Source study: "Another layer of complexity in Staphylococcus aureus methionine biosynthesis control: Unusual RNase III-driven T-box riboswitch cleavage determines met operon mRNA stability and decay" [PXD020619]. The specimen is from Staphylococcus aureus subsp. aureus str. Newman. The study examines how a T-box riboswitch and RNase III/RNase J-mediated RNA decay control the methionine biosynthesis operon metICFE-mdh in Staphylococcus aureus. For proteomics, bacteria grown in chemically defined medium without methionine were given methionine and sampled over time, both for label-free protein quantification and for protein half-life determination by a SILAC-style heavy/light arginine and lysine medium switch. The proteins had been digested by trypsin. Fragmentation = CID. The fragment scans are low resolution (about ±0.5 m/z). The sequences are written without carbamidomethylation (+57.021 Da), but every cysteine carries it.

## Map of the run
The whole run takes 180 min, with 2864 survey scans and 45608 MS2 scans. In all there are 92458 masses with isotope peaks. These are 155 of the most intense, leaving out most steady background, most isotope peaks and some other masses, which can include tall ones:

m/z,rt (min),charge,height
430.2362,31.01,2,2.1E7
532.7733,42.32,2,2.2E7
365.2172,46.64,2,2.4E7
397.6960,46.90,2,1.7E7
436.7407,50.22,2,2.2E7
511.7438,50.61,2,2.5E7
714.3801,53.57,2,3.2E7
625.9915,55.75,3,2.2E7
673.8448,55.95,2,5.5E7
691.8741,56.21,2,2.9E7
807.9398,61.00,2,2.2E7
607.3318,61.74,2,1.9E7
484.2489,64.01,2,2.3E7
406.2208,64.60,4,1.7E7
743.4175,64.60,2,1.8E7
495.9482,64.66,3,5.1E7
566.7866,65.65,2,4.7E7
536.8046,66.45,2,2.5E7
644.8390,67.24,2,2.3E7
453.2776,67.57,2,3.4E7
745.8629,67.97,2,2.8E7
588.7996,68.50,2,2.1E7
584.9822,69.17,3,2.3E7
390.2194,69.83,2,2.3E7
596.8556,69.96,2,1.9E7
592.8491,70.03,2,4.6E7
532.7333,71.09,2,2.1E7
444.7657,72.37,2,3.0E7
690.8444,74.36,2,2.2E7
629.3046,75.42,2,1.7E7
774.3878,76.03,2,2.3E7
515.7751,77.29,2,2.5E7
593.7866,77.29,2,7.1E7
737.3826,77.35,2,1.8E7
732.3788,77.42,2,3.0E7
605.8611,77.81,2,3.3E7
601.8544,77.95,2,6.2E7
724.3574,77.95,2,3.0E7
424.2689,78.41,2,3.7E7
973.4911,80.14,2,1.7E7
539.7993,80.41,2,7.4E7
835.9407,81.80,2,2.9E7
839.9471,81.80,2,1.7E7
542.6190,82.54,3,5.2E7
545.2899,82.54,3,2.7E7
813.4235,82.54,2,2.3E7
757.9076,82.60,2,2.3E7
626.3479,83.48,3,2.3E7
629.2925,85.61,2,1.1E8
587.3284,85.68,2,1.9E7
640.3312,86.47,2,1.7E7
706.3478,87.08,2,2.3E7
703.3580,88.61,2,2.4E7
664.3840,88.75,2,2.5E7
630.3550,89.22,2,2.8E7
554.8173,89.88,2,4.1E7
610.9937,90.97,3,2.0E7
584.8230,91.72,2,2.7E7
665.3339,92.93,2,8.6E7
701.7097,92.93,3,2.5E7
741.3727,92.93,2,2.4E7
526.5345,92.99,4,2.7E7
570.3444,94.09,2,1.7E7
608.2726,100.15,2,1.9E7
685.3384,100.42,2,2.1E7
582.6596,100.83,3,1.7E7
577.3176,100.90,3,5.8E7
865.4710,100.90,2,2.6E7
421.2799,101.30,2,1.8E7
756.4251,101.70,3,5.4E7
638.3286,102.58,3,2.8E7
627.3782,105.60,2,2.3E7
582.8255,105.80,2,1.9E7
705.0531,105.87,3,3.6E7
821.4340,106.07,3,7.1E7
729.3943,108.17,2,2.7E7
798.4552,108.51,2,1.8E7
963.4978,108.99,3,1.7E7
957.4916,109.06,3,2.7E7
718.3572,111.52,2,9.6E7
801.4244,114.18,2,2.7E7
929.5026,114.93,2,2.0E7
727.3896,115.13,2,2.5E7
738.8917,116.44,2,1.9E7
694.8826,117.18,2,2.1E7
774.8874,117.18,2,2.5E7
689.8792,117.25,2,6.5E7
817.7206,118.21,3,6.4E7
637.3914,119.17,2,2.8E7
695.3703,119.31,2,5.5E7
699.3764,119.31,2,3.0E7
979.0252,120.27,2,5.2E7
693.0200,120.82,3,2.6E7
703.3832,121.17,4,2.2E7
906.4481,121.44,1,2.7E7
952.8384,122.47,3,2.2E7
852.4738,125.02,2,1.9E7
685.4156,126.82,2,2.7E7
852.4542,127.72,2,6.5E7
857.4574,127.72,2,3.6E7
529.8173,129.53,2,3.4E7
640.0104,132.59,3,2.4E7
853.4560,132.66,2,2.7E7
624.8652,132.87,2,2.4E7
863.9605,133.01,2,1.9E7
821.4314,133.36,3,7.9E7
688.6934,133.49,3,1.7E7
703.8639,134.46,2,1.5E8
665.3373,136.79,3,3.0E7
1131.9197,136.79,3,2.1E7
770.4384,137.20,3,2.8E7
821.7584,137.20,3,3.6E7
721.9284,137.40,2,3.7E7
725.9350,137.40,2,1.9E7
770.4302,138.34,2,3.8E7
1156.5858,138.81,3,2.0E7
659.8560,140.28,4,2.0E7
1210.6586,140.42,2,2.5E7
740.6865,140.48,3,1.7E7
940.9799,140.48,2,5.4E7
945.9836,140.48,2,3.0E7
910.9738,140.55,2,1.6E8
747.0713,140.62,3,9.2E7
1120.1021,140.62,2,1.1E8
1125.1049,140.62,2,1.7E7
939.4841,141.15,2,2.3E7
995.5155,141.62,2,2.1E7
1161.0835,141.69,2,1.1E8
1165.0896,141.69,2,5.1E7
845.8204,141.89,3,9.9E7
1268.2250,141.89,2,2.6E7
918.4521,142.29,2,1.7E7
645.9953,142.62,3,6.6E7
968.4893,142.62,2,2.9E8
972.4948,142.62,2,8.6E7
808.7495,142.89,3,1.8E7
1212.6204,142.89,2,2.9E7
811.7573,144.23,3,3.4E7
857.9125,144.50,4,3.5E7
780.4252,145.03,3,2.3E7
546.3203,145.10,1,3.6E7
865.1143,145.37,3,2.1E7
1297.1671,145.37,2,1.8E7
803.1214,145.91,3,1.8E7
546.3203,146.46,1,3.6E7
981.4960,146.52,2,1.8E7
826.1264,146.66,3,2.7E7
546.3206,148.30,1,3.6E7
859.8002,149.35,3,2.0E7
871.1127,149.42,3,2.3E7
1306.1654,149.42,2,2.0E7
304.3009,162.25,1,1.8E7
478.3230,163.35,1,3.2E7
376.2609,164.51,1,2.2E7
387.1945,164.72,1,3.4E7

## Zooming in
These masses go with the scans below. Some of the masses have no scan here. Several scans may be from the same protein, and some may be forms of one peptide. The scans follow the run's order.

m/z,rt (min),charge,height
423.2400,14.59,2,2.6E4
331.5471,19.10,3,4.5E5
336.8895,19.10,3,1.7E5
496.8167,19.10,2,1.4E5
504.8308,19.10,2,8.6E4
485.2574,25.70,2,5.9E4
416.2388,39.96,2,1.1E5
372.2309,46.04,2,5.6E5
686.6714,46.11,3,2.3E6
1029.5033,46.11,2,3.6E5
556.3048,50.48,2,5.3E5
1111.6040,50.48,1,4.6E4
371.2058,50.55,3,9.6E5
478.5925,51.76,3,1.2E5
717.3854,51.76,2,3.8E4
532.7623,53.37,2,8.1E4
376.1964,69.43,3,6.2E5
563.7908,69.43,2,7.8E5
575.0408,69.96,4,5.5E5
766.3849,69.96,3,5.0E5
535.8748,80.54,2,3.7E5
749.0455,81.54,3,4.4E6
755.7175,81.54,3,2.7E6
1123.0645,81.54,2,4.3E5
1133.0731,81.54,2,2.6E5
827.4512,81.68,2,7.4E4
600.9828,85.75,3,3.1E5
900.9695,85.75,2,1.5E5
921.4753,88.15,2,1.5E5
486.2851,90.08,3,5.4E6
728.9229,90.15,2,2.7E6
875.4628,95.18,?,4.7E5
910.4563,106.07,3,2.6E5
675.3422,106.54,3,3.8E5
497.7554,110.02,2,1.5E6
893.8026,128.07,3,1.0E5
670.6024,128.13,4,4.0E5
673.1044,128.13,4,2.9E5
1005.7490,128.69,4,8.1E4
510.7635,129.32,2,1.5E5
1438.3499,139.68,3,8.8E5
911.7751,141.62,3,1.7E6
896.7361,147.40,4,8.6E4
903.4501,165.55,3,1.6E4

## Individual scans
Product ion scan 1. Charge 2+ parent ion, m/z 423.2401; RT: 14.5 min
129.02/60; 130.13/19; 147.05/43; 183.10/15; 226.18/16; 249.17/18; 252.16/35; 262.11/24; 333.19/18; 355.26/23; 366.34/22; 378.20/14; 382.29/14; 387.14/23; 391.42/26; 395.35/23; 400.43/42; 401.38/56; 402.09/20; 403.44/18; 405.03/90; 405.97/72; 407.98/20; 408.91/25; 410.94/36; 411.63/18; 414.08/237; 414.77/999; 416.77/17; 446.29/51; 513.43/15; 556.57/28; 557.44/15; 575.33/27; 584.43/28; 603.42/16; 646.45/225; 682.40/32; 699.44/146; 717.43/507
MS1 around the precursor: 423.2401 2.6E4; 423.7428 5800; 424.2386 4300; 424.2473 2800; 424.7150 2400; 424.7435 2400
Candidate: KAAELADK [high, 99%]
Protein: Uncharacterized peptidase SAV1708 (SAV1708, Q99TF5)
Ions assigned: 147.05 y1 | 262.11 y2 | 333.19 y3 | 382.29 b4-H2O | 414.08 prec-H2O²⁺ | 446.29 y4 | 575.33 y5 | 584.43 b6 | 646.45 y6 | 682.40 b7-NH3 | 699.44 b7 | 717.43 y7

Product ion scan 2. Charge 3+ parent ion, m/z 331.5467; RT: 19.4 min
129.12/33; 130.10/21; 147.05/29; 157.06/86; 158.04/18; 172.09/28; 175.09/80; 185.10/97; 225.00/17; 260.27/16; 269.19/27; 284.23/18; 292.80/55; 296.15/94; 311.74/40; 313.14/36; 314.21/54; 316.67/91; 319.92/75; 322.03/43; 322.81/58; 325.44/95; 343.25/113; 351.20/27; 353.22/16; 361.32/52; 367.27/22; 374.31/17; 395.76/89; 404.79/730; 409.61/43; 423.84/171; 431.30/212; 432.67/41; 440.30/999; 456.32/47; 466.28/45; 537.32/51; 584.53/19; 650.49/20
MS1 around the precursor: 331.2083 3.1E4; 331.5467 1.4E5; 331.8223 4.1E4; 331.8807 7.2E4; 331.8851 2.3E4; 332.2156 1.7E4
Candidate: LASHKLPVK [high, 99%]
Protein: Large ribosomal subunit protein uL16 (rplP, A6QJ85)
Ions assigned: 129.12 y1-H2O | 147.05 y1 | 157.06 a2 | 172.09 y3²⁺ | 185.10 b2 | 269.19 b5²⁺ | 292.80 y5²⁺ | 316.67 b6-H2O²⁺ | 343.25 y3 | 361.32 y6²⁺ | 395.76 y7-H2O²⁺ | 404.79 y7²⁺ | 423.84 b8²⁺ | 431.30 y8-H2O²⁺ | 440.30 y8²⁺ | 456.32 y4 | 537.32 b5 | 650.49 b6

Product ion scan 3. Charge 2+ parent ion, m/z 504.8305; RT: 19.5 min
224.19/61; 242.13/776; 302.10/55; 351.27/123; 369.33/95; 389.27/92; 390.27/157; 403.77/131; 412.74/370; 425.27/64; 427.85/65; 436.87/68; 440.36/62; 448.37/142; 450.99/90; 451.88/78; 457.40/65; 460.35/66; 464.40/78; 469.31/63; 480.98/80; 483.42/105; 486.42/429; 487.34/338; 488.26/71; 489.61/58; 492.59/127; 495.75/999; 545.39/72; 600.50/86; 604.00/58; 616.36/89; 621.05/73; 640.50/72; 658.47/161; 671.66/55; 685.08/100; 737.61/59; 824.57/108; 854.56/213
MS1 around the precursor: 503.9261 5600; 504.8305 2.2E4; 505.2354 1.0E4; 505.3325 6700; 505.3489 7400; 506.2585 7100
Candidate: LASHK[+8.0142]LPVK[+8.0142] [high, 99%]
Protein: Large ribosomal subunit protein uL16 (rplP, A6QJ85)
Ions assigned: 351.27 y3 | 369.33 y6²⁺ or b7-H2O²⁺ | 403.77 y7-H2O²⁺ | 412.74 y7²⁺ | 427.85 b8²⁺ | 448.37 y8²⁺ | 464.40 y4 | 495.75 prec-H2O²⁺ | 545.39 b5 | 600.50 y5 | 640.50 b6-H2O | 658.47 b6 | 824.57 y7 | 854.56 b8

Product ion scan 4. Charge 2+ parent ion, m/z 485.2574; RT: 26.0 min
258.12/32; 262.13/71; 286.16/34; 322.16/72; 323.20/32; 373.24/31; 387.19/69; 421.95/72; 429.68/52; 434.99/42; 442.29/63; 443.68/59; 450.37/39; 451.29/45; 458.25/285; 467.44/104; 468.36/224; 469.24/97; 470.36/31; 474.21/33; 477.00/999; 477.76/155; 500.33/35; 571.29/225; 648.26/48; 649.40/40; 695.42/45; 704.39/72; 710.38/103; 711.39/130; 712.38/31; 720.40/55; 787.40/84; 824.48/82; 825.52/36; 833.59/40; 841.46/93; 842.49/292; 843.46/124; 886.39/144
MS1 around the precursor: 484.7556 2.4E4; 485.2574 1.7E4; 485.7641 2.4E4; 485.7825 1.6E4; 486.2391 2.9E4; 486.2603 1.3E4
Candidate: no reliable match

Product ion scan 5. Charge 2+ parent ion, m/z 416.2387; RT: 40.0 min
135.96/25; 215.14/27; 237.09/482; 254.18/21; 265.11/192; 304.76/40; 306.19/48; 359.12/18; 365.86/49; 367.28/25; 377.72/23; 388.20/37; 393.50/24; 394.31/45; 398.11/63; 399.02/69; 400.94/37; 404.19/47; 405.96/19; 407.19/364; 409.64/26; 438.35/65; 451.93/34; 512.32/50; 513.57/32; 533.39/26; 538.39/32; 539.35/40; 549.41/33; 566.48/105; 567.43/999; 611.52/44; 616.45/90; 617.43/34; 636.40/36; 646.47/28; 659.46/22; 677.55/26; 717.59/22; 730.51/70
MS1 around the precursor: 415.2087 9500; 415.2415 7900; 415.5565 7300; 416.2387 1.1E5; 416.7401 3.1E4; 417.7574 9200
Candidate: TYEAIVK[+8.0142] [high, 99%]
Protein: DNA-directed RNA polymerase subunit beta (rpoB, A6QEJ4)
Ions assigned: 237.09 a2 | 254.18 y2 | 265.11 b2 | 365.86 y6²⁺ | 367.28 y3 | 394.31 b3 | 407.19 prec-H2O²⁺ | 438.35 y4 | 549.41 y5-H2O | 567.43 y5 | 659.46 b6-H2O | 677.55 b6 | 730.51 y6

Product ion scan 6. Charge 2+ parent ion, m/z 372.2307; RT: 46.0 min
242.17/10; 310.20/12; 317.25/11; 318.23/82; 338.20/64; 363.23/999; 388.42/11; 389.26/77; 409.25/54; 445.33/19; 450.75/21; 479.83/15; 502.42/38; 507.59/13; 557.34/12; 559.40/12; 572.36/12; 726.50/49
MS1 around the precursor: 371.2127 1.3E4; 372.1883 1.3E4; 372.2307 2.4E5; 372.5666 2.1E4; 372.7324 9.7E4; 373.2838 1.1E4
Candidate: IAVAFSK[+8.0142] [low, 50%]
Protein: Pseudouridine-5'-phosphate glycosidase (indA, J7RFH8), if the peptide is right
Ions assigned: 338.20 b4-NH3 | 363.23 prec-H2O²⁺ | 389.26 y3 | 502.42 b5

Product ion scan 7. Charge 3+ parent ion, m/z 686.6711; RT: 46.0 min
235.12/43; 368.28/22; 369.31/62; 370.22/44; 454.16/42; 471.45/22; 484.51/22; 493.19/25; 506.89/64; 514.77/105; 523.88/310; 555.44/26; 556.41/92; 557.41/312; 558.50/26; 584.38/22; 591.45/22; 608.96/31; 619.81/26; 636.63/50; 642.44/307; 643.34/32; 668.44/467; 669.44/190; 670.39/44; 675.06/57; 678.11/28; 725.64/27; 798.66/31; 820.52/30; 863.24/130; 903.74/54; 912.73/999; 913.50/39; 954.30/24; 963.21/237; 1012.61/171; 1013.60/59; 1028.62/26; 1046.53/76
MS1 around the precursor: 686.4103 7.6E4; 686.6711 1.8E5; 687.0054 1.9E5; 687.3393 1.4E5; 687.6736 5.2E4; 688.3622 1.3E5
Candidate: KVDLQQNDAPETQKEVTD [high, 99%]
Protein: DNA-directed RNA polymerase subunit beta (rpoB, A6QEJ4)
Ions assigned: 235.12 y2 | 471.45 b8²⁺ | 506.89 b9²⁺ | 514.77 y9-H2O²⁺ | 523.88 y9²⁺ | 555.44 b10²⁺ | 556.41 a5 | 584.38 b5 | 591.45 y5 | 619.81 b11²⁺ | 642.44 b17³⁺ | 820.52 y7 | 863.24 b15²⁺ | 912.73 b16²⁺ | 963.21 b17²⁺ | 1012.61 b9 | 1013.60 b9 isotope | 1046.53 y9

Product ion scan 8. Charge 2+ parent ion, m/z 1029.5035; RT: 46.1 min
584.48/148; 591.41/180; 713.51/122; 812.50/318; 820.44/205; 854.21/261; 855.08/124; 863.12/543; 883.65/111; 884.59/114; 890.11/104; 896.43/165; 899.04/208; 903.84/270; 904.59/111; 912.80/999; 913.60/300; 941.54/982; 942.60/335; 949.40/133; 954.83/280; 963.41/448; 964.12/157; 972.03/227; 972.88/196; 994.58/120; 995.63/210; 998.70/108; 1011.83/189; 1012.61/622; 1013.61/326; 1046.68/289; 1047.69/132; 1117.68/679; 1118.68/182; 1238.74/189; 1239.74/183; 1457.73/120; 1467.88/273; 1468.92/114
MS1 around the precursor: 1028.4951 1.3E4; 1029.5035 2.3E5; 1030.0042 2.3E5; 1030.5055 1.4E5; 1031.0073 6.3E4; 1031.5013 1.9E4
Same neutral mass as scan 7, at another charge and at about the same time. Recurring here: that scan's b5, b9, b15²⁺, b16²⁺, b17²⁺, y5, y7 and y9.
Candidate: KVDLQQNDAPETQKEVTD [high, 99%]
Protein: DNA-directed RNA polymerase subunit beta (rpoB, A6QEJ4)
Ions assigned: 584.48 b5 | 591.41 y5 | 820.44 y7 | 863.12 b15²⁺ | 912.80 b16²⁺ | 941.54 b8 | 942.60 b8 isotope | 963.41 b17²⁺ | 994.58 b9-H2O | 995.63 b9-NH3 | 1012.61 b9 | 1013.61 b9 isotope | 1046.68 y9 | 1047.69 y9 isotope | 1117.68 y10 | 1118.68 y10 isotope | 1238.74 b11 | 1239.74 b11 isotope | 1457.73 y13-NH3 | 1467.88 b13 | 1468.92 b13 isotope

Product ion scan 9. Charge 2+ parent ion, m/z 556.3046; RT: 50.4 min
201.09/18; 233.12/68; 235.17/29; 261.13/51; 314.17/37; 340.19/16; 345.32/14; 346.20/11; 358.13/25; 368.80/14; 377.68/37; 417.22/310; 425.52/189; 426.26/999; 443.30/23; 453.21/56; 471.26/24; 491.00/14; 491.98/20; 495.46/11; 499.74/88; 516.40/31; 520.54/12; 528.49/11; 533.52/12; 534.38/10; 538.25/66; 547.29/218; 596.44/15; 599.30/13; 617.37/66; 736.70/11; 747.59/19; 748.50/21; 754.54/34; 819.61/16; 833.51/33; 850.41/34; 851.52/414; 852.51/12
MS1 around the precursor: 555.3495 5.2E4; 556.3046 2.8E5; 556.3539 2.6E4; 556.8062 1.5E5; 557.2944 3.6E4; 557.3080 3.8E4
Candidate: IFPHTPYTK[+8.0142] [high, 99%]
Protein: Large ribosomal subunit protein uL16 (rplP, A6QJ85)
Ions assigned: 233.12 a2 | 261.13 b2 | 358.13 b3 | 377.68 y6²⁺ | 417.22 y7-H2O²⁺ | 426.26 y7²⁺ | 499.74 y8²⁺ | 516.40 y4 | 547.29 prec-H2O²⁺ | 617.37 y5 | 754.54 y6 | 833.51 y7-H2O | 851.52 y7 | 852.51 y7 isotope

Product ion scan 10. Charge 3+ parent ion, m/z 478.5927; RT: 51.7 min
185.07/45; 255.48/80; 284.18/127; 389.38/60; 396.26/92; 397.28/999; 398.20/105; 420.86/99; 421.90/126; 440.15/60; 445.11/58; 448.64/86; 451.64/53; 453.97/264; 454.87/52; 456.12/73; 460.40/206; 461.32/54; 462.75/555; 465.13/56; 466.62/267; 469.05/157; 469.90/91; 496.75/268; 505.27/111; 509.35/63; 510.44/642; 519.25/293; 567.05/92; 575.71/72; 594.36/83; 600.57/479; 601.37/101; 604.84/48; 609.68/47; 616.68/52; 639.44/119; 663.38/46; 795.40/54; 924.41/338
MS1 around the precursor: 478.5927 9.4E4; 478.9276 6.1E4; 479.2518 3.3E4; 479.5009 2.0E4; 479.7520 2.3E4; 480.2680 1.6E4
Candidate: VEHVESNEILVR[+10.0083] [high, 99%]
Protein: DNA-directed RNA polymerase subunit beta (rpoB, A6QEJ4)
Ions assigned: 185.07 y1 | 284.18 y2 | 389.38 b7-H2O²⁺ | 397.28 y3 | 420.86 y7²⁺ | 453.97 b8-H2O²⁺ | 462.75 b8²⁺ | 465.13 b4 | 510.44 y4 | 519.25 b9²⁺ | 567.05 b10-H2O²⁺ | 575.71 b10²⁺ | 594.36 b5 or y10-H2O²⁺ | 639.44 y5 | 663.38 b6-H2O | 795.40 b7 | 924.41 b8

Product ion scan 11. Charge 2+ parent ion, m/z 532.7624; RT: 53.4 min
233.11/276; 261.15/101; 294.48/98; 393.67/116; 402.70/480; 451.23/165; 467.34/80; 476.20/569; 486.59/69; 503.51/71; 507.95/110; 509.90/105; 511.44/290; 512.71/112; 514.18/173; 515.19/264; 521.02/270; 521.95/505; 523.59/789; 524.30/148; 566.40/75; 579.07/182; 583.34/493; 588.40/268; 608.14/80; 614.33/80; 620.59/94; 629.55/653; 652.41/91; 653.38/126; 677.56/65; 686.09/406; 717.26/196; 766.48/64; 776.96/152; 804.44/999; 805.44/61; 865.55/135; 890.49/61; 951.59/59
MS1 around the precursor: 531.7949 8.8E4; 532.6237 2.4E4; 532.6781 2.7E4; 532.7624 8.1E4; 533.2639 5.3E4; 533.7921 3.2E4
Candidate: LFSEHFER [high, 99%]
Protein: DNA gyrase subunit B (gyrB, P0A0K8)
Ions assigned: 233.11 a2 | 261.15 b2 | 402.70 y6²⁺ | 451.23 y3 | 476.20 y7²⁺ | 523.59 prec-H2O²⁺ | 588.40 y4 | 614.33 b5 | 717.26 y5 | 804.44 y6 | 805.44 y6 isotope | 890.49 b7 | 951.59 y7

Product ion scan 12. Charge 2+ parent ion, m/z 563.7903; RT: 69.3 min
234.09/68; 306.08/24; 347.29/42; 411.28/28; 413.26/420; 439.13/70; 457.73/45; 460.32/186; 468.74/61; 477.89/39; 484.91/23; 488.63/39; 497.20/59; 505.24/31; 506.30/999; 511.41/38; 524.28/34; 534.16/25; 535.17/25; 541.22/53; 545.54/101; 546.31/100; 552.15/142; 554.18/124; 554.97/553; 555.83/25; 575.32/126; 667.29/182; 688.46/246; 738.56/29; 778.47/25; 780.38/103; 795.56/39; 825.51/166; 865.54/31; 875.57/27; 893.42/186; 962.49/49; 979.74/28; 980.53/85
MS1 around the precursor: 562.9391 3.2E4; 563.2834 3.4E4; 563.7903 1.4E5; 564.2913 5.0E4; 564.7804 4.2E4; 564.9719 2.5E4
Candidate: DGEHLDLLSK [high, 99%]
Protein: Mannitol-specific phosphotransferase enzyme IIA component (mtlF, P0A0D7)
Ions assigned: 234.09 y2 | 347.29 y3 | 411.28 a4 | 413.26 y7²⁺ | 439.13 b4 | 460.32 y4 | 477.89 y8²⁺ | 506.30 y9²⁺ | 524.28 a5 | 534.16 b5-H2O | 552.15 b5 | 554.97 prec-H2O²⁺ | 575.32 y5 | 667.29 b6 | 688.46 y6 | 780.38 b7 | 825.51 y7 | 865.54 a8 | 875.57 b8-H2O | 893.42 b8 | 962.49 b9-H2O | 980.53 b9

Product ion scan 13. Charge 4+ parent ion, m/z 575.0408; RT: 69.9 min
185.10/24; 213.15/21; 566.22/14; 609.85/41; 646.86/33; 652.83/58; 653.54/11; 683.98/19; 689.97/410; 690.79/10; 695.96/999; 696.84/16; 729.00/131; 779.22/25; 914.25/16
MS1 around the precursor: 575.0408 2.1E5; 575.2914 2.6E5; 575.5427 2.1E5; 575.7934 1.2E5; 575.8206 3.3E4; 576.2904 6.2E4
Candidate: LVEENGVEHEGELDRYPLAK [fairly high, 90%]
Protein: DNA-directed RNA polymerase subunit beta (rpoB, A6QEJ4)
Ions assigned: 185.10 a2 | 213.15 b2 | 609.85 y16³⁺ | 646.86 y17-H2O³⁺ | 689.97 y18-H2O³⁺ | 695.96 y18³⁺ | 729.00 y19³⁺ | 779.22 y13²⁺

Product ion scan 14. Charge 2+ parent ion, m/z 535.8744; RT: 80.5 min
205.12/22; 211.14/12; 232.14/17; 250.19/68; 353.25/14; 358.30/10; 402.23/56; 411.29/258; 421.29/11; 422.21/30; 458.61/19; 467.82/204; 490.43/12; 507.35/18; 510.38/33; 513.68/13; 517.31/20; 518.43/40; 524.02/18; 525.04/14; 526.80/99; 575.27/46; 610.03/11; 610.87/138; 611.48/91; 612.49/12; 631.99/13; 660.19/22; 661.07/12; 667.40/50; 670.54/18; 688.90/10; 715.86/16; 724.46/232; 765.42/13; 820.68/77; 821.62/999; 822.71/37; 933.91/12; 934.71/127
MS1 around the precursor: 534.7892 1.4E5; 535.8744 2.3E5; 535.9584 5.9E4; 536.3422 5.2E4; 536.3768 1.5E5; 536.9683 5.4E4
Candidate: K[+8.0142]LPLTVLLR[+10.0083] [high, 99%]
Protein: DNA-directed RNA polymerase subunit beta (rpoB, A6QEJ4)
Ions assigned: 250.19 b2 | 402.23 y7-H2O²⁺ | 411.29 y3 | 467.82 y8²⁺ | 510.38 y4 | 526.80 prec-H2O²⁺ | 611.48 y5 | 612.49 y5 isotope | 724.46 y6 | 821.62 y7 | 822.71 y7 isotope | 934.71 y8

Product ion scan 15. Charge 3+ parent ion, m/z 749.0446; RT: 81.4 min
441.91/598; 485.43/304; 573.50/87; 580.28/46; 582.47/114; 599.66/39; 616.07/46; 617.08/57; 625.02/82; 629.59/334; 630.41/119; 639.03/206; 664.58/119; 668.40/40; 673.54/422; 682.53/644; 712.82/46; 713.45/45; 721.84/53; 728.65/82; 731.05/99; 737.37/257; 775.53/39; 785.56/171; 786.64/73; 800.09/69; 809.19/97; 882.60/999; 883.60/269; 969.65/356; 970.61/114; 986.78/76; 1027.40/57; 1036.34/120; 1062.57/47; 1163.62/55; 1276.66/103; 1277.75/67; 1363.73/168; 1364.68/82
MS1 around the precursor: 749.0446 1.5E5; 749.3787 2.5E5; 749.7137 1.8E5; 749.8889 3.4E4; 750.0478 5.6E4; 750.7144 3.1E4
Candidate: VFNREEGDDTLSPGVNQLVR [high, 99%]
Protein: DNA-directed RNA polymerase subunit beta (rpoB, A6QEJ4)
Ions assigned: 441.91 y8²⁺ | 485.43 y9²⁺ | 573.50 b10-H2O²⁺ | 582.47 b10²⁺ | 629.59 y5 | 630.41 y5 isotope | 639.03 b11²⁺ | 673.54 b12-H2O²⁺ | 682.53 b12²⁺ | 721.84 b13-H2O²⁺ | 728.65 y6 | 731.05 b13²⁺ | 775.53 b6 | 785.56 y7 | 786.64 y7 isotope | 800.09 b15-H2O²⁺ | 809.19 b15²⁺ | 882.60 y8 | 883.60 y8 isotope | 969.65 y9 | 970.61 y9 isotope | 986.78 b18²⁺ | 1036.34 b19²⁺ | 1062.57 b9 | 1163.62 b10 | 1276.66 b11 | 1277.75 b11 isotope | 1363.73 b12 | 1364.68 b12 isotope

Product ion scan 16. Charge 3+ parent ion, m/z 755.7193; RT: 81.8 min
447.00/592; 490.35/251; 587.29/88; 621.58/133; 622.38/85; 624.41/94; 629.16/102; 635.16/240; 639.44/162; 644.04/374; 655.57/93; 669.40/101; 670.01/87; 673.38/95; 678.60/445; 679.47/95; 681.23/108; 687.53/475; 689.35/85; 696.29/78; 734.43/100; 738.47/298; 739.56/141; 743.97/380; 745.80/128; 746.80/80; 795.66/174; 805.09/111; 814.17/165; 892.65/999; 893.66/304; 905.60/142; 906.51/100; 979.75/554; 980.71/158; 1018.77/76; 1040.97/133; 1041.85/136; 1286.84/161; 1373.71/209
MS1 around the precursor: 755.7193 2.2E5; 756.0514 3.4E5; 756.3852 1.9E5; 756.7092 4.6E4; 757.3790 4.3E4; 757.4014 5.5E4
Candidate: VFNR[+10.0083]EEGDDTLSPGVNQLVR[+10.0083] [fairly high, 90%]
Protein: DNA-directed RNA polymerase subunit beta (rpoB, A6QEJ4)
Ions assigned: 447.00 y8²⁺ | 490.35 y9²⁺ | 587.29 b10²⁺ | 621.58 y5-H2O | 635.16 b11-H2O²⁺ | 639.44 y5 | 644.04 b11²⁺ | 678.60 b12-H2O²⁺ | 687.53 b12²⁺ | 738.47 y6 | 739.56 y6 isotope | 795.66 y7 | 805.09 b15-H2O²⁺ | 814.17 b15²⁺ | 892.65 y8 | 893.66 y8 isotope | 979.75 y9 | 980.71 y9 isotope | 1040.97 b19²⁺ | 1286.84 b11 | 1373.71 b12

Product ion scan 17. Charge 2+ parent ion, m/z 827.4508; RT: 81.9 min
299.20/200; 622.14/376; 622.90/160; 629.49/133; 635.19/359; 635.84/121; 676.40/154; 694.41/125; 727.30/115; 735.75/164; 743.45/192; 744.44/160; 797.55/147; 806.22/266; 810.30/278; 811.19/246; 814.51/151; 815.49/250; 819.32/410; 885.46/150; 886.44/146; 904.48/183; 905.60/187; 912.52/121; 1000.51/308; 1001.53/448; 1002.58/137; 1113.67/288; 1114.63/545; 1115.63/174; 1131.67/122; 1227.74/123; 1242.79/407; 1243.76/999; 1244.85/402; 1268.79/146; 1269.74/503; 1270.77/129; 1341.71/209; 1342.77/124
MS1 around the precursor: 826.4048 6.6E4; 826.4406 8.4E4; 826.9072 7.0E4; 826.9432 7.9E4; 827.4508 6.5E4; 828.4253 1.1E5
Candidate: none found

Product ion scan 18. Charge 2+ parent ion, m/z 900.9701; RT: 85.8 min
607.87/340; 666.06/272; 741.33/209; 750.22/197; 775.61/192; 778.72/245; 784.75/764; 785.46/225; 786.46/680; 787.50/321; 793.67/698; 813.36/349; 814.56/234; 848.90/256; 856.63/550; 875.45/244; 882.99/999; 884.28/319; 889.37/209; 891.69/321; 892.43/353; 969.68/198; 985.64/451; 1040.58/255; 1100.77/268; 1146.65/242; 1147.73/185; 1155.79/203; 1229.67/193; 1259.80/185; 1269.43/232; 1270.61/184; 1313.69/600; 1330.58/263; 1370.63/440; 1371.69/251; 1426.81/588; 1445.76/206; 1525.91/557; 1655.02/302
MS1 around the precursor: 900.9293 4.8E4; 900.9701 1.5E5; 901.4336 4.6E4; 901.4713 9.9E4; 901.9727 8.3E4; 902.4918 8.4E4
Candidate: NIQDTEDLREVIVEK [high, 99%]
Protein: Signal recognition particle receptor FtsY (ftsY, A0A0H3KG31)
Ions assigned: 607.87 b10²⁺ | 666.06 y11²⁺ | 778.72 y13-H2O²⁺ | 892.43 prec-H2O²⁺ | 985.64 y8 | 1100.77 y9 | 1229.67 y10 | 1313.69 b11 | 1330.58 y11 | 1426.81 b12 | 1445.76 y12 | 1525.91 b13 | 1655.02 b14

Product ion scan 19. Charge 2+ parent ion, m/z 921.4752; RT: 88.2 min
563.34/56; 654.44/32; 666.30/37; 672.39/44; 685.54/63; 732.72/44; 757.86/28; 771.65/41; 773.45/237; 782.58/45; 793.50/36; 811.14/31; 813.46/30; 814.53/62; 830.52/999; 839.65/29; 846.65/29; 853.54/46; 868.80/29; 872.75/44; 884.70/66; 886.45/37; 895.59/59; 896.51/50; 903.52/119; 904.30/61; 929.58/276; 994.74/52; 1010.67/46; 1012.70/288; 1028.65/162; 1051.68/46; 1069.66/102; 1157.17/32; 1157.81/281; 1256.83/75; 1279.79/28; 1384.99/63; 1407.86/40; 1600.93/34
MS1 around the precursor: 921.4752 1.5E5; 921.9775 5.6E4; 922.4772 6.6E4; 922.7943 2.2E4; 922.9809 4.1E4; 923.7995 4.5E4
Candidate: LQSEQVEVVGPIQMER [high, 99%]
Protein: Glyoxalase-like domain-containing protein (NWMN_2164, A0A0H3K9Z4)
Ions assigned: 563.34 y4 | 685.54 b6 | 773.45 y6 | 813.46 y7-NH3 | 814.53 b7 | 830.52 y7 | 895.59 b8-H2O | 929.58 y8 | 994.74 b9-H2O | 1010.67 y9-H2O | 1012.70 b9 | 1028.65 y9 | 1051.68 b10-H2O | 1069.66 b10 | 1157.81 y10 | 1256.83 y11 | 1279.79 b12 | 1384.99 y12 | 1407.86 b13 | 1600.93 y14

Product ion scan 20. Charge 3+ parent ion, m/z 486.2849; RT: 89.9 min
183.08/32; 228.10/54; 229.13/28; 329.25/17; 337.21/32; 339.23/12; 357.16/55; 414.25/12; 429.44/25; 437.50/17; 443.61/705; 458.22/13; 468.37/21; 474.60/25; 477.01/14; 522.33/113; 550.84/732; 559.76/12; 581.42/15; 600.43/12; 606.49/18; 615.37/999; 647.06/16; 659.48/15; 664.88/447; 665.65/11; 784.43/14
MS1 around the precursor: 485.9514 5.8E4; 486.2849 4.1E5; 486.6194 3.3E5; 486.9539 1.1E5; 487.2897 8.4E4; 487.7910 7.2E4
Candidate: GAVEGWIAVVK[+8.0142]PGR[+10.0083] [high, 99%]
Protein: Large ribosomal subunit protein uL16 (rplP, A6QJ85)
Ions assigned: 228.10 b3 | 337.21 y6²⁺ | 357.16 b4 | 414.25 b5 | 429.44 y8²⁺ | 443.61 y12³⁺ | 522.33 y9²⁺ | 550.84 y10²⁺ | 615.37 y11²⁺ | 664.88 y12²⁺ | 784.43 b8

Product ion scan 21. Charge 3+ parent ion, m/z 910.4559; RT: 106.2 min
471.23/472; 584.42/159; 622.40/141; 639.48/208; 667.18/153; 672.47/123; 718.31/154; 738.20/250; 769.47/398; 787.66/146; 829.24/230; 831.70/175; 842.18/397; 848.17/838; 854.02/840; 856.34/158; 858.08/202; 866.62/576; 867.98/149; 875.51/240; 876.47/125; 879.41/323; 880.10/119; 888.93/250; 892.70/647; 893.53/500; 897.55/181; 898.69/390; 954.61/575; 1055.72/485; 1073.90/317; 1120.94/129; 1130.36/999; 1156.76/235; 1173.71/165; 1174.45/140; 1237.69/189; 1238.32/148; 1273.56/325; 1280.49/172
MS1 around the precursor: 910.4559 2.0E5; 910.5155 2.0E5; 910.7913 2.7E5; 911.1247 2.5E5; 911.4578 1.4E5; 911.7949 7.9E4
Candidate: AVPDAPHEALLCLDATTGQNALSQAR[+10.0083] [fairly high, 90%]
Protein: Signal recognition particle receptor FtsY (ftsY, A0A0H3KG31)
Ions assigned: 471.23 y4 | 584.42 y5 | 769.47 y7 | 787.66 b15²⁺ | 829.24 b16-H2O²⁺ | 854.02 y24³⁺ | 888.93 b17²⁺ | 897.55 y8 | 954.61 y9 | 1055.72 y10 | 1073.90 b21²⁺ | 1130.36 b22²⁺ | 1156.76 y11 | 1173.71 b23²⁺ | 1174.45 y22²⁺ | 1237.69 b24²⁺ | 1273.56 b25²⁺ | 1280.49 y24²⁺

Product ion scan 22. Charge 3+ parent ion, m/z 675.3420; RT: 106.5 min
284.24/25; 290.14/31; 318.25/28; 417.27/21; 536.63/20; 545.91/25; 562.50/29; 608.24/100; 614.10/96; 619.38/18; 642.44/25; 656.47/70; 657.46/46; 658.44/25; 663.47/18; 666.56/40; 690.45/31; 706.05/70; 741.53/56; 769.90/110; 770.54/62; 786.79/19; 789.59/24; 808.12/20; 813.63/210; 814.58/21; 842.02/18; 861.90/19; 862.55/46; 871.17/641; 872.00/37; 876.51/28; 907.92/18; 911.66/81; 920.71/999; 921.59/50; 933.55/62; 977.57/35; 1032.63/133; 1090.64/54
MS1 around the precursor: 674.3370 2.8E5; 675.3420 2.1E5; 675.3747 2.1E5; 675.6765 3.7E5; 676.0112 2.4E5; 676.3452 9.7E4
Candidate: ALVDSGAVTDAYIQAMKDR [high, 99%]
Protein: Mannitol-specific phosphotransferase enzyme IIA component (mtlF, P0A0D7)
Ions assigned: 284.24 b3 | 290.14 y2 | 608.24 y17-H2O³⁺ | 614.10 y17³⁺ or b7 | 656.47 y11²⁺ | 706.05 y12²⁺ | 741.53 y13²⁺ | 769.90 y14²⁺ | 813.63 y15²⁺ | 871.17 y16²⁺ | 911.66 y17-H2O²⁺ | 920.71 y17²⁺

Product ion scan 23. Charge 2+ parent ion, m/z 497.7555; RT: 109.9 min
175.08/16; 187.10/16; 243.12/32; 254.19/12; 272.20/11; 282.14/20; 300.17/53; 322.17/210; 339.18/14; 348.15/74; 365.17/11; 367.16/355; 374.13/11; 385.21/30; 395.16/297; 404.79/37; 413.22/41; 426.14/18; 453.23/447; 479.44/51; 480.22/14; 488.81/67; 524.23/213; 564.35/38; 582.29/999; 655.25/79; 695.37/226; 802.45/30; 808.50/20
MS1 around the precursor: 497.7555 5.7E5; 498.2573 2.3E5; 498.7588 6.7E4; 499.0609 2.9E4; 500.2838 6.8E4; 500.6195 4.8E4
Candidate: EGLIEMFR [high, 99%]
Protein: DNA-directed RNA polymerase subunit beta (rpoB, A6QEJ4)
Ions assigned: 187.10 b2 | 272.20 a3 | 282.14 b3-H2O | 300.17 b3 | 322.17 y2 | 348.15 y5²⁺ | 385.21 a4 | 395.16 b4-H2O | 404.79 y6²⁺ | 413.22 b4 | 453.23 y3 | 488.81 prec-H2O²⁺ | 524.23 b5-H2O | 564.35 y4-H2O | 582.29 y4 | 655.25 b6-H2O | 695.37 y5 | 802.45 b7-H2O | 808.50 y6

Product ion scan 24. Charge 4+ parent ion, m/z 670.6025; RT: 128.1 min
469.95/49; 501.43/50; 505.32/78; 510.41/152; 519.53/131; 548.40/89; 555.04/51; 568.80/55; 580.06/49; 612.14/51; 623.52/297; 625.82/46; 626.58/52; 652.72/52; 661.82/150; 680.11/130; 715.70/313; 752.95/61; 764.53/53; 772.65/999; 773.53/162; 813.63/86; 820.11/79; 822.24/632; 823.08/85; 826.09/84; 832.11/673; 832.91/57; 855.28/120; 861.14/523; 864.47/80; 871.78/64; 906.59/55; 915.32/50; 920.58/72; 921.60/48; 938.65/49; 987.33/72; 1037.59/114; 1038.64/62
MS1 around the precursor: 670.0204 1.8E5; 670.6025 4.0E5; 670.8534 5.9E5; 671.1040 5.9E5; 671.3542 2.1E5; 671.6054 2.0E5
Candidate: VSGGLHGVGSSVVNALSQDLEVYVHR [fairly high, 90%]
Protein: DNA gyrase subunit B (gyrB, P0A0K8)
Ions assigned: 519.53 b12²⁺ | 548.40 y14³⁺ | 568.80 b13²⁺ | 623.52 y10²⁺ | 625.82 b14²⁺ | 661.82 b15²⁺ | 680.11 y11²⁺ | 715.70 y12²⁺ | 764.53 b9 | 772.65 y13²⁺ | 822.24 y14²⁺ | 832.11 y24³⁺ | 861.14 y25³⁺ | 938.65 b11 | 1037.59 b12 | 1038.64 b12 isotope

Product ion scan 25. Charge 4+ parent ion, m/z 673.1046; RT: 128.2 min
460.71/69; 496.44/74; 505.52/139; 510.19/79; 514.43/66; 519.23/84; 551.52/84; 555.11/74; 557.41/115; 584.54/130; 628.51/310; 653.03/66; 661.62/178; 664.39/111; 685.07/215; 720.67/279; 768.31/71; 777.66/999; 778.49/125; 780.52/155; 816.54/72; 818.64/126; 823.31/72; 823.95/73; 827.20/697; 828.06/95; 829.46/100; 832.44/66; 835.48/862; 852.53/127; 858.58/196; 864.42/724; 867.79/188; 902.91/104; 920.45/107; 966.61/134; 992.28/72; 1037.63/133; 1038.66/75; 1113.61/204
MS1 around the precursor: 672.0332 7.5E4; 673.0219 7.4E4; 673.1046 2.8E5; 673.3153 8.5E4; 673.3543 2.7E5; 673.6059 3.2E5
Against scan 24, the neutral mass is about 10.01 Da heavier. Shared peaks include that scan's b12, b12²⁺ and b15²⁺. Shifted by that mass, divided by the ion's charge: scan 24's y10²⁺ to 628.51, y11²⁺ to 685.07, y12²⁺ to 720.67, y13²⁺ to 777.66, y14²⁺ to 827.20.
Candidate: VSGGLHGVGSSVVNALSQDLEVYVHR[+10.0083] [fairly high, 90%]
Protein: DNA gyrase subunit B (gyrB, P0A0K8)
Ions assigned: 519.23 b12²⁺ | 628.51 y10²⁺ | 661.62 b15²⁺ | 685.07 y11²⁺ | 720.67 y12²⁺ | 768.31 y13-H2O²⁺ | 777.66 y13²⁺ | 827.20 y14²⁺ | 835.48 y24³⁺ | 864.42 y25³⁺ | 920.45 b11-H2O or y16²⁺ | 992.28 y18²⁺ | 1037.63 b12 | 1038.66 b12 isotope

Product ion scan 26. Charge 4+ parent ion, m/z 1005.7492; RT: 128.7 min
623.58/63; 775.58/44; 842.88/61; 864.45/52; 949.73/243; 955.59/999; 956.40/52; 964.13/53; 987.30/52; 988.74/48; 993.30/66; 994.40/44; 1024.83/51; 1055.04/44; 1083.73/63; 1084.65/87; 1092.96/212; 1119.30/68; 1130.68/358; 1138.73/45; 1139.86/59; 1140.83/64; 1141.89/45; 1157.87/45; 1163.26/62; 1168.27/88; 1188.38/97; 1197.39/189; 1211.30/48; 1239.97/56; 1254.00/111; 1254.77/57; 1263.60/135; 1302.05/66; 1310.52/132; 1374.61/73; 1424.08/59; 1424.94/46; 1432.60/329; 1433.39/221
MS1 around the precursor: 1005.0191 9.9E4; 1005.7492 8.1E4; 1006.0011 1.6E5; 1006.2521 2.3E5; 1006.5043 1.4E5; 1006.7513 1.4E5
Candidate: AMTQSIINQGLPGALSNSAGTFVCNHTLYHLGYLQDK [fairly high, 90%]
Protein: Pyrrolidone-carboxylate peptidase (pcp, A6QKH8)
Ions assigned: 955.59 y26³⁺ or y8-H2O | 1083.73 y18²⁺ | 1092.96 y30³⁺ | 1168.27 y32³⁺ | 1197.39 y33³⁺ | 1254.00 b35³⁺ or y22-H2O²⁺ | 1263.60 y22²⁺ | 1310.52 y23-H2O²⁺ | 1432.60 y26²⁺

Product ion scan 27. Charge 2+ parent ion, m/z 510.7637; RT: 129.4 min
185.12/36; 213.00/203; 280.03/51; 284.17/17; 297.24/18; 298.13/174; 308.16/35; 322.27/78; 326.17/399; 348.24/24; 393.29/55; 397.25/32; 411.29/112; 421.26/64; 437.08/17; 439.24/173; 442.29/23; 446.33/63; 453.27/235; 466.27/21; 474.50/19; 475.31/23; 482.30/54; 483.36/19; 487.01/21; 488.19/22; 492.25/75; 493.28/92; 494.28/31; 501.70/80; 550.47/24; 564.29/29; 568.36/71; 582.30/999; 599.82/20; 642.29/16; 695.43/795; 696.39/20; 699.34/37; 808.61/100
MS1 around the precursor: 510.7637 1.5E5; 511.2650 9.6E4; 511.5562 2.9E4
Compared with scan 23, the neutral mass is about 26.02 Da heavier. Recurring here: that scan's y2, y3, y4, y5, y5²⁺ and y6. Shifted by that mass: scan 23's b2 to 213.00, b3 to 326.17, b4 to 439.24.
Candidate: [+26.0157]-EGLIEMFR [fairly high, 85%]
Protein: DNA-directed RNA polymerase subunit beta (rpoB, A6QEJ4)
Ions assigned: 185.12 a2 | 213.00 b2 | 298.13 a3 | 308.16 b3-H2O | 322.27 y2 | 326.17 b3 | 348.24 y5²⁺ | 411.29 a4 | 421.26 b4-H2O | 439.24 b4 | 453.27 y3 | 501.70 prec-H2O²⁺ | 564.29 y4-H2O | 568.36 b5 | 582.30 y4 | 695.43 y5 | 696.39 y5 isotope | 699.34 b6 | 808.61 y6

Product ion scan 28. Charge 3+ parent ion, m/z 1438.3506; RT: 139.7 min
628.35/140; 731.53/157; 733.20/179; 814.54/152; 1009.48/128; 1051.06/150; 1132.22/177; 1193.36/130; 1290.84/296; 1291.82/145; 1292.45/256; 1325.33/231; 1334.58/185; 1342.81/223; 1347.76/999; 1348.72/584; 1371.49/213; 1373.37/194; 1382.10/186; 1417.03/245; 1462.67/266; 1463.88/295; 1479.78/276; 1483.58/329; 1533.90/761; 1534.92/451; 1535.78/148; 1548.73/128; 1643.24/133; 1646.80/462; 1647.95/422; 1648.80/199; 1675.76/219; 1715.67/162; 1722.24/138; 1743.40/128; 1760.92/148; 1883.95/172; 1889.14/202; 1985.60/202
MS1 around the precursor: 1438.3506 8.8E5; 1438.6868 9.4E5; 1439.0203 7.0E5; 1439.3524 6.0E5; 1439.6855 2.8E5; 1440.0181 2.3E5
Candidate: SNSGTCYNQRPIVAVGDVVEYNEILADGPSMELGEMALGR with an M+1 precursor [fairly high, 85%]
Protein: DNA-directed RNA polymerase subunit beta (rpoB, A6QEJ4)
Ions assigned: 1009.48 b19²⁺ | 1290.84 y12 | 1291.82 y12 isotope | 1347.76 y13 | 1348.72 y13 isotope | 1417.03 b26-H2O²⁺ | 1462.67 y14 | 1483.58 b27²⁺ | 1533.90 y15 | 1534.92 y15 isotope | 1548.73 b14 | 1646.80 y16 | 1889.14 y18

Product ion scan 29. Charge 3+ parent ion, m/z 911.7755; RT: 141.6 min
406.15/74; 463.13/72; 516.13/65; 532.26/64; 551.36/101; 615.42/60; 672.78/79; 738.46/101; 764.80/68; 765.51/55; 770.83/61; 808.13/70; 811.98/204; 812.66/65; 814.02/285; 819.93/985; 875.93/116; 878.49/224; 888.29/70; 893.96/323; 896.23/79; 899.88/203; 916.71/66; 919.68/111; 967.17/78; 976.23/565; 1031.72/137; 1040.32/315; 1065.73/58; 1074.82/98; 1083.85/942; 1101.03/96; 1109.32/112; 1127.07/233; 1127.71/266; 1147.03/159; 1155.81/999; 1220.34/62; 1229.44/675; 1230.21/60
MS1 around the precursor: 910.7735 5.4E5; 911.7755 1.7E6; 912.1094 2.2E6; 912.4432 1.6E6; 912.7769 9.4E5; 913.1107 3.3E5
Candidate: EFFGSSQLSQFMDQANPLAELTHK[+8.0142] [high, 99%]
Protein: DNA-directed RNA polymerase subunit beta (rpoB, A6QEJ4)
Ions assigned: 406.15 b3-H2O | 463.13 b4-H2O | 551.36 y10²⁺ | 615.42 y11²⁺ | 672.78 y12²⁺ | 738.46 y13²⁺ | 770.83 y21³⁺ | 811.98 y14²⁺ | 819.93 y22³⁺ | 875.93 y15²⁺ | 896.23 b8 | 919.68 y16²⁺ | 976.23 y17²⁺ | 1040.32 y18²⁺ | 1074.82 y19-H2O²⁺ or y19-NH3²⁺ | 1083.85 y19²⁺ | 1127.07 y20²⁺ | 1147.03 y21-NH3²⁺ or y21-H2O²⁺ | 1155.81 y21²⁺ | 1229.44 y11

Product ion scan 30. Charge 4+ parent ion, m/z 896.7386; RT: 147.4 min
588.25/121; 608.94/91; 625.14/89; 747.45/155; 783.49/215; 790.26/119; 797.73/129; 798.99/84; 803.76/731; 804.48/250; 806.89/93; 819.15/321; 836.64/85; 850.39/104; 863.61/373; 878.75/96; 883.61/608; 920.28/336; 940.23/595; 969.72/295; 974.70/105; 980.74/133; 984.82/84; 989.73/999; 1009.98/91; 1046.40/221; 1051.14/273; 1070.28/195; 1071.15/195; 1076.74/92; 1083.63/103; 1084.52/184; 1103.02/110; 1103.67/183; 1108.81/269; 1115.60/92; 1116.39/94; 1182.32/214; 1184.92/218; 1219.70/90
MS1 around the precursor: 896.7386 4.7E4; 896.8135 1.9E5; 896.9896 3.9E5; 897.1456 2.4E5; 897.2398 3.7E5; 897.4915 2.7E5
Candidate: FGEPSKEAQEIYNIVLEAETSAIQAIKPGIPLK [fairly high, 90%]
Protein: Uncharacterized peptidase SAV1708 (SAV1708, Q99TF5)
Ions assigned: 608.94 b11²⁺ | 625.14 y12²⁺ | 747.45 b13²⁺ or a7 | 783.49 y15²⁺ | 803.76 b14²⁺ | 819.15 y16²⁺ | 883.61 y17²⁺ | 940.23 y18²⁺ | 989.73 y19²⁺ | 1009.98 b18²⁺ | 1046.40 y20²⁺ | 1076.74 b30³⁺ | 1084.52 y30³⁺ | 1103.02 y21²⁺ or b31-H2O³⁺ | 1184.92 y22²⁺

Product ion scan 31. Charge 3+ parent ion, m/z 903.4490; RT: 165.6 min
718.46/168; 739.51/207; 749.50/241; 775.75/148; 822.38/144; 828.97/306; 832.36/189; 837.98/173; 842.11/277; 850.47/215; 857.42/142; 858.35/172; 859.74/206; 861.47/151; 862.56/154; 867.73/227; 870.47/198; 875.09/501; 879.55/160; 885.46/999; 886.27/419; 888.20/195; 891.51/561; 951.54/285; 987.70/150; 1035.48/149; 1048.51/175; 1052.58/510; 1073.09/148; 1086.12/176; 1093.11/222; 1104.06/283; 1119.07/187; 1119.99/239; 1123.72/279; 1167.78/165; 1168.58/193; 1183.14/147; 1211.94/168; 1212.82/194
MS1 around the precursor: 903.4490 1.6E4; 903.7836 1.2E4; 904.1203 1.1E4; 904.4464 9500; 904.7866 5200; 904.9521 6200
Candidate: SKGGNYVTFGEFGLQATTTSWITSR [low, 60%]
Protein: Large ribosomal subunit protein uL16 (rplP, A6QJ85), if the peptide is right
Ions assigned: 749.50 y6 | 828.97 b16²⁺ | 850.47 y7 | 879.55 b17²⁺ | 951.54 y8 | 1052.58 y9 | 1123.72 y10

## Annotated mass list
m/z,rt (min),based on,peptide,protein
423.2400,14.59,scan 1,KAAELADK,SAV1708
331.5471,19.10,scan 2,LASHKLPVK,rplP
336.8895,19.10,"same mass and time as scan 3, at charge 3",LASHK[+8.0142]LPVK[+8.0142],rplP
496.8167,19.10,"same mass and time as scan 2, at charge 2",LASHKLPVK,rplP
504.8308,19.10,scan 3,LASHK[+8.0142]LPVK[+8.0142],rplP
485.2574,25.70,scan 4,unlabelled,-
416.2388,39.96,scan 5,TYEAIVK[+8.0142],rpoB
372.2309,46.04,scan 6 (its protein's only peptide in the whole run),IAVAFSK[+8.0142] (only a guess),"indA, if the peptide is right (rests on one peptide)"
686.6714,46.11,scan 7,KVDLQQNDAPETQKEVTD,rpoB
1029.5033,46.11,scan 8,KVDLQQNDAPETQKEVTD,rpoB
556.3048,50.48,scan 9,IFPHTPYTK[+8.0142],rplP
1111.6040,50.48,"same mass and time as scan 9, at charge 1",IFPHTPYTK[+8.0142],rplP
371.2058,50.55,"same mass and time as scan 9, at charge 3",IFPHTPYTK[+8.0142],rplP
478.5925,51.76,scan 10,VEHVESNEILVR[+10.0083],rpoB
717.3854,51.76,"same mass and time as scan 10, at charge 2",VEHVESNEILVR[+10.0083],rpoB
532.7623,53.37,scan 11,LFSEHFER,gyrB
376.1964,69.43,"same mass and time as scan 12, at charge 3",DGEHLDLLSK,mtlF
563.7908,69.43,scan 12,DGEHLDLLSK,mtlF
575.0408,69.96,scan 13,LVEENGVEHEGELDRYPLAK,rpoB
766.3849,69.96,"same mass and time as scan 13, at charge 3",LVEENGVEHEGELDRYPLAK,rpoB
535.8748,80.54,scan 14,K[+8.0142]LPLTVLLR[+10.0083],rpoB
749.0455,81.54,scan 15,VFNREEGDDTLSPGVNQLVR,rpoB
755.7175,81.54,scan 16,VFNR[+10.0083]EEGDDTLSPGVNQLVR[+10.0083],rpoB
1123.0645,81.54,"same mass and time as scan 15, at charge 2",VFNREEGDDTLSPGVNQLVR,rpoB
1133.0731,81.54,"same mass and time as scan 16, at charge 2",VFNR[+10.0083]EEGDDTLSPGVNQLVR[+10.0083],rpoB
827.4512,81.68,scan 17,unlabelled,-
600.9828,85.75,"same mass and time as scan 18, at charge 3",NIQDTEDLREVIVEK,ftsY
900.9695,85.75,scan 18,NIQDTEDLREVIVEK,ftsY
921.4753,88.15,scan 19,LQSEQVEVVGPIQMER,Glyoxalase-like domain-containing protein (A0A0H3K9Z4)
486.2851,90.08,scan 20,GAVEGWIAVVK[+8.0142]PGR[+10.0083],rplP
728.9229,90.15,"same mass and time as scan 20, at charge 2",GAVEGWIAVVK[+8.0142]PGR[+10.0083],rplP
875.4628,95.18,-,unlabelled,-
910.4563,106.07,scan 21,AVPDAPHEALLCLDATTGQNALSQAR[+10.0083],ftsY
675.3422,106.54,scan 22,ALVDSGAVTDAYIQAMKDR,mtlF
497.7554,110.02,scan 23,EGLIEMFR,rpoB
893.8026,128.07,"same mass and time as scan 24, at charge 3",VSGGLHGVGSSVVNALSQDLEVYVHR,gyrB
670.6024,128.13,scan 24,VSGGLHGVGSSVVNALSQDLEVYVHR,gyrB
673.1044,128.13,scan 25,VSGGLHGVGSSVVNALSQDLEVYVHR[+10.0083],gyrB
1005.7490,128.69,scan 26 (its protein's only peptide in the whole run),AMTQSIINQGLPGALSNSAGTFVCNHTLYHLGYLQDK,pcp (rests on one peptide)
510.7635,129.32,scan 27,[+26.0157]-EGLIEMFR,rpoB
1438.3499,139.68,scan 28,SNSGTCYNQRPIVAVGDVVEYNEILADGPSMELGEMALGR with an M+1 precursor,rpoB
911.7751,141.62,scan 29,EFFGSSQLSQFMDQANPLAELTHK[+8.0142],rpoB
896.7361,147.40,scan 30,FGEPSKEAQEIYNIVLEAETSAIQAIKPGIPLK,SAV1708
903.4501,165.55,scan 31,SKGGNYVTFGEFGLQATTTSWITSR (uncertain),"rplP, if the peptide is right"

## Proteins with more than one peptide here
- Scans 1 and 30: 2 peptides of Uncharacterized peptidase SAV1708 (SAV1708, Q99TF5). These scans cover residues 141-148 and 233-265 of its 351 residues.
- Scans 2, 3, 9 and 20: 3 peptides of Large ribosomal subunit protein uL16 (rplP, A6QJ85). These scans cover residues 68-76, 88-101 and 120-128 of its 144 residues. Scan 31 may belong here too.
- Scans 5, 7, 8, 10, 13, 14, 15, 16, 23, 27, 28 and 29: 9 peptides of DNA-directed RNA polymerase subunit beta (rpoB, A6QEJ4). These scans cover residues 43-50, 189-197, 459-482, 681-692, 694-713, 717-756, 891-910, 1109-1115 and 1166-1183 of its 1183 residues.
- Scans 11, 24 and 25: 2 peptides of DNA gyrase subunit B (gyrB, P0A0K8). These scans cover residues 119-144 and 363-370 of its 644 residues.
- Scans 12 and 22: 2 peptides of Mannitol-specific phosphotransferase enzyme IIA component (mtlF, P0A0D7). These scans cover residues 29-47 and 103-112 of its 144 residues.
- Scans 18 and 21: 2 peptides of Signal recognition particle receptor FtsY (ftsY, A0A0H3KG31). These scans cover residues 150-164 and 300-325 of its 416 residues.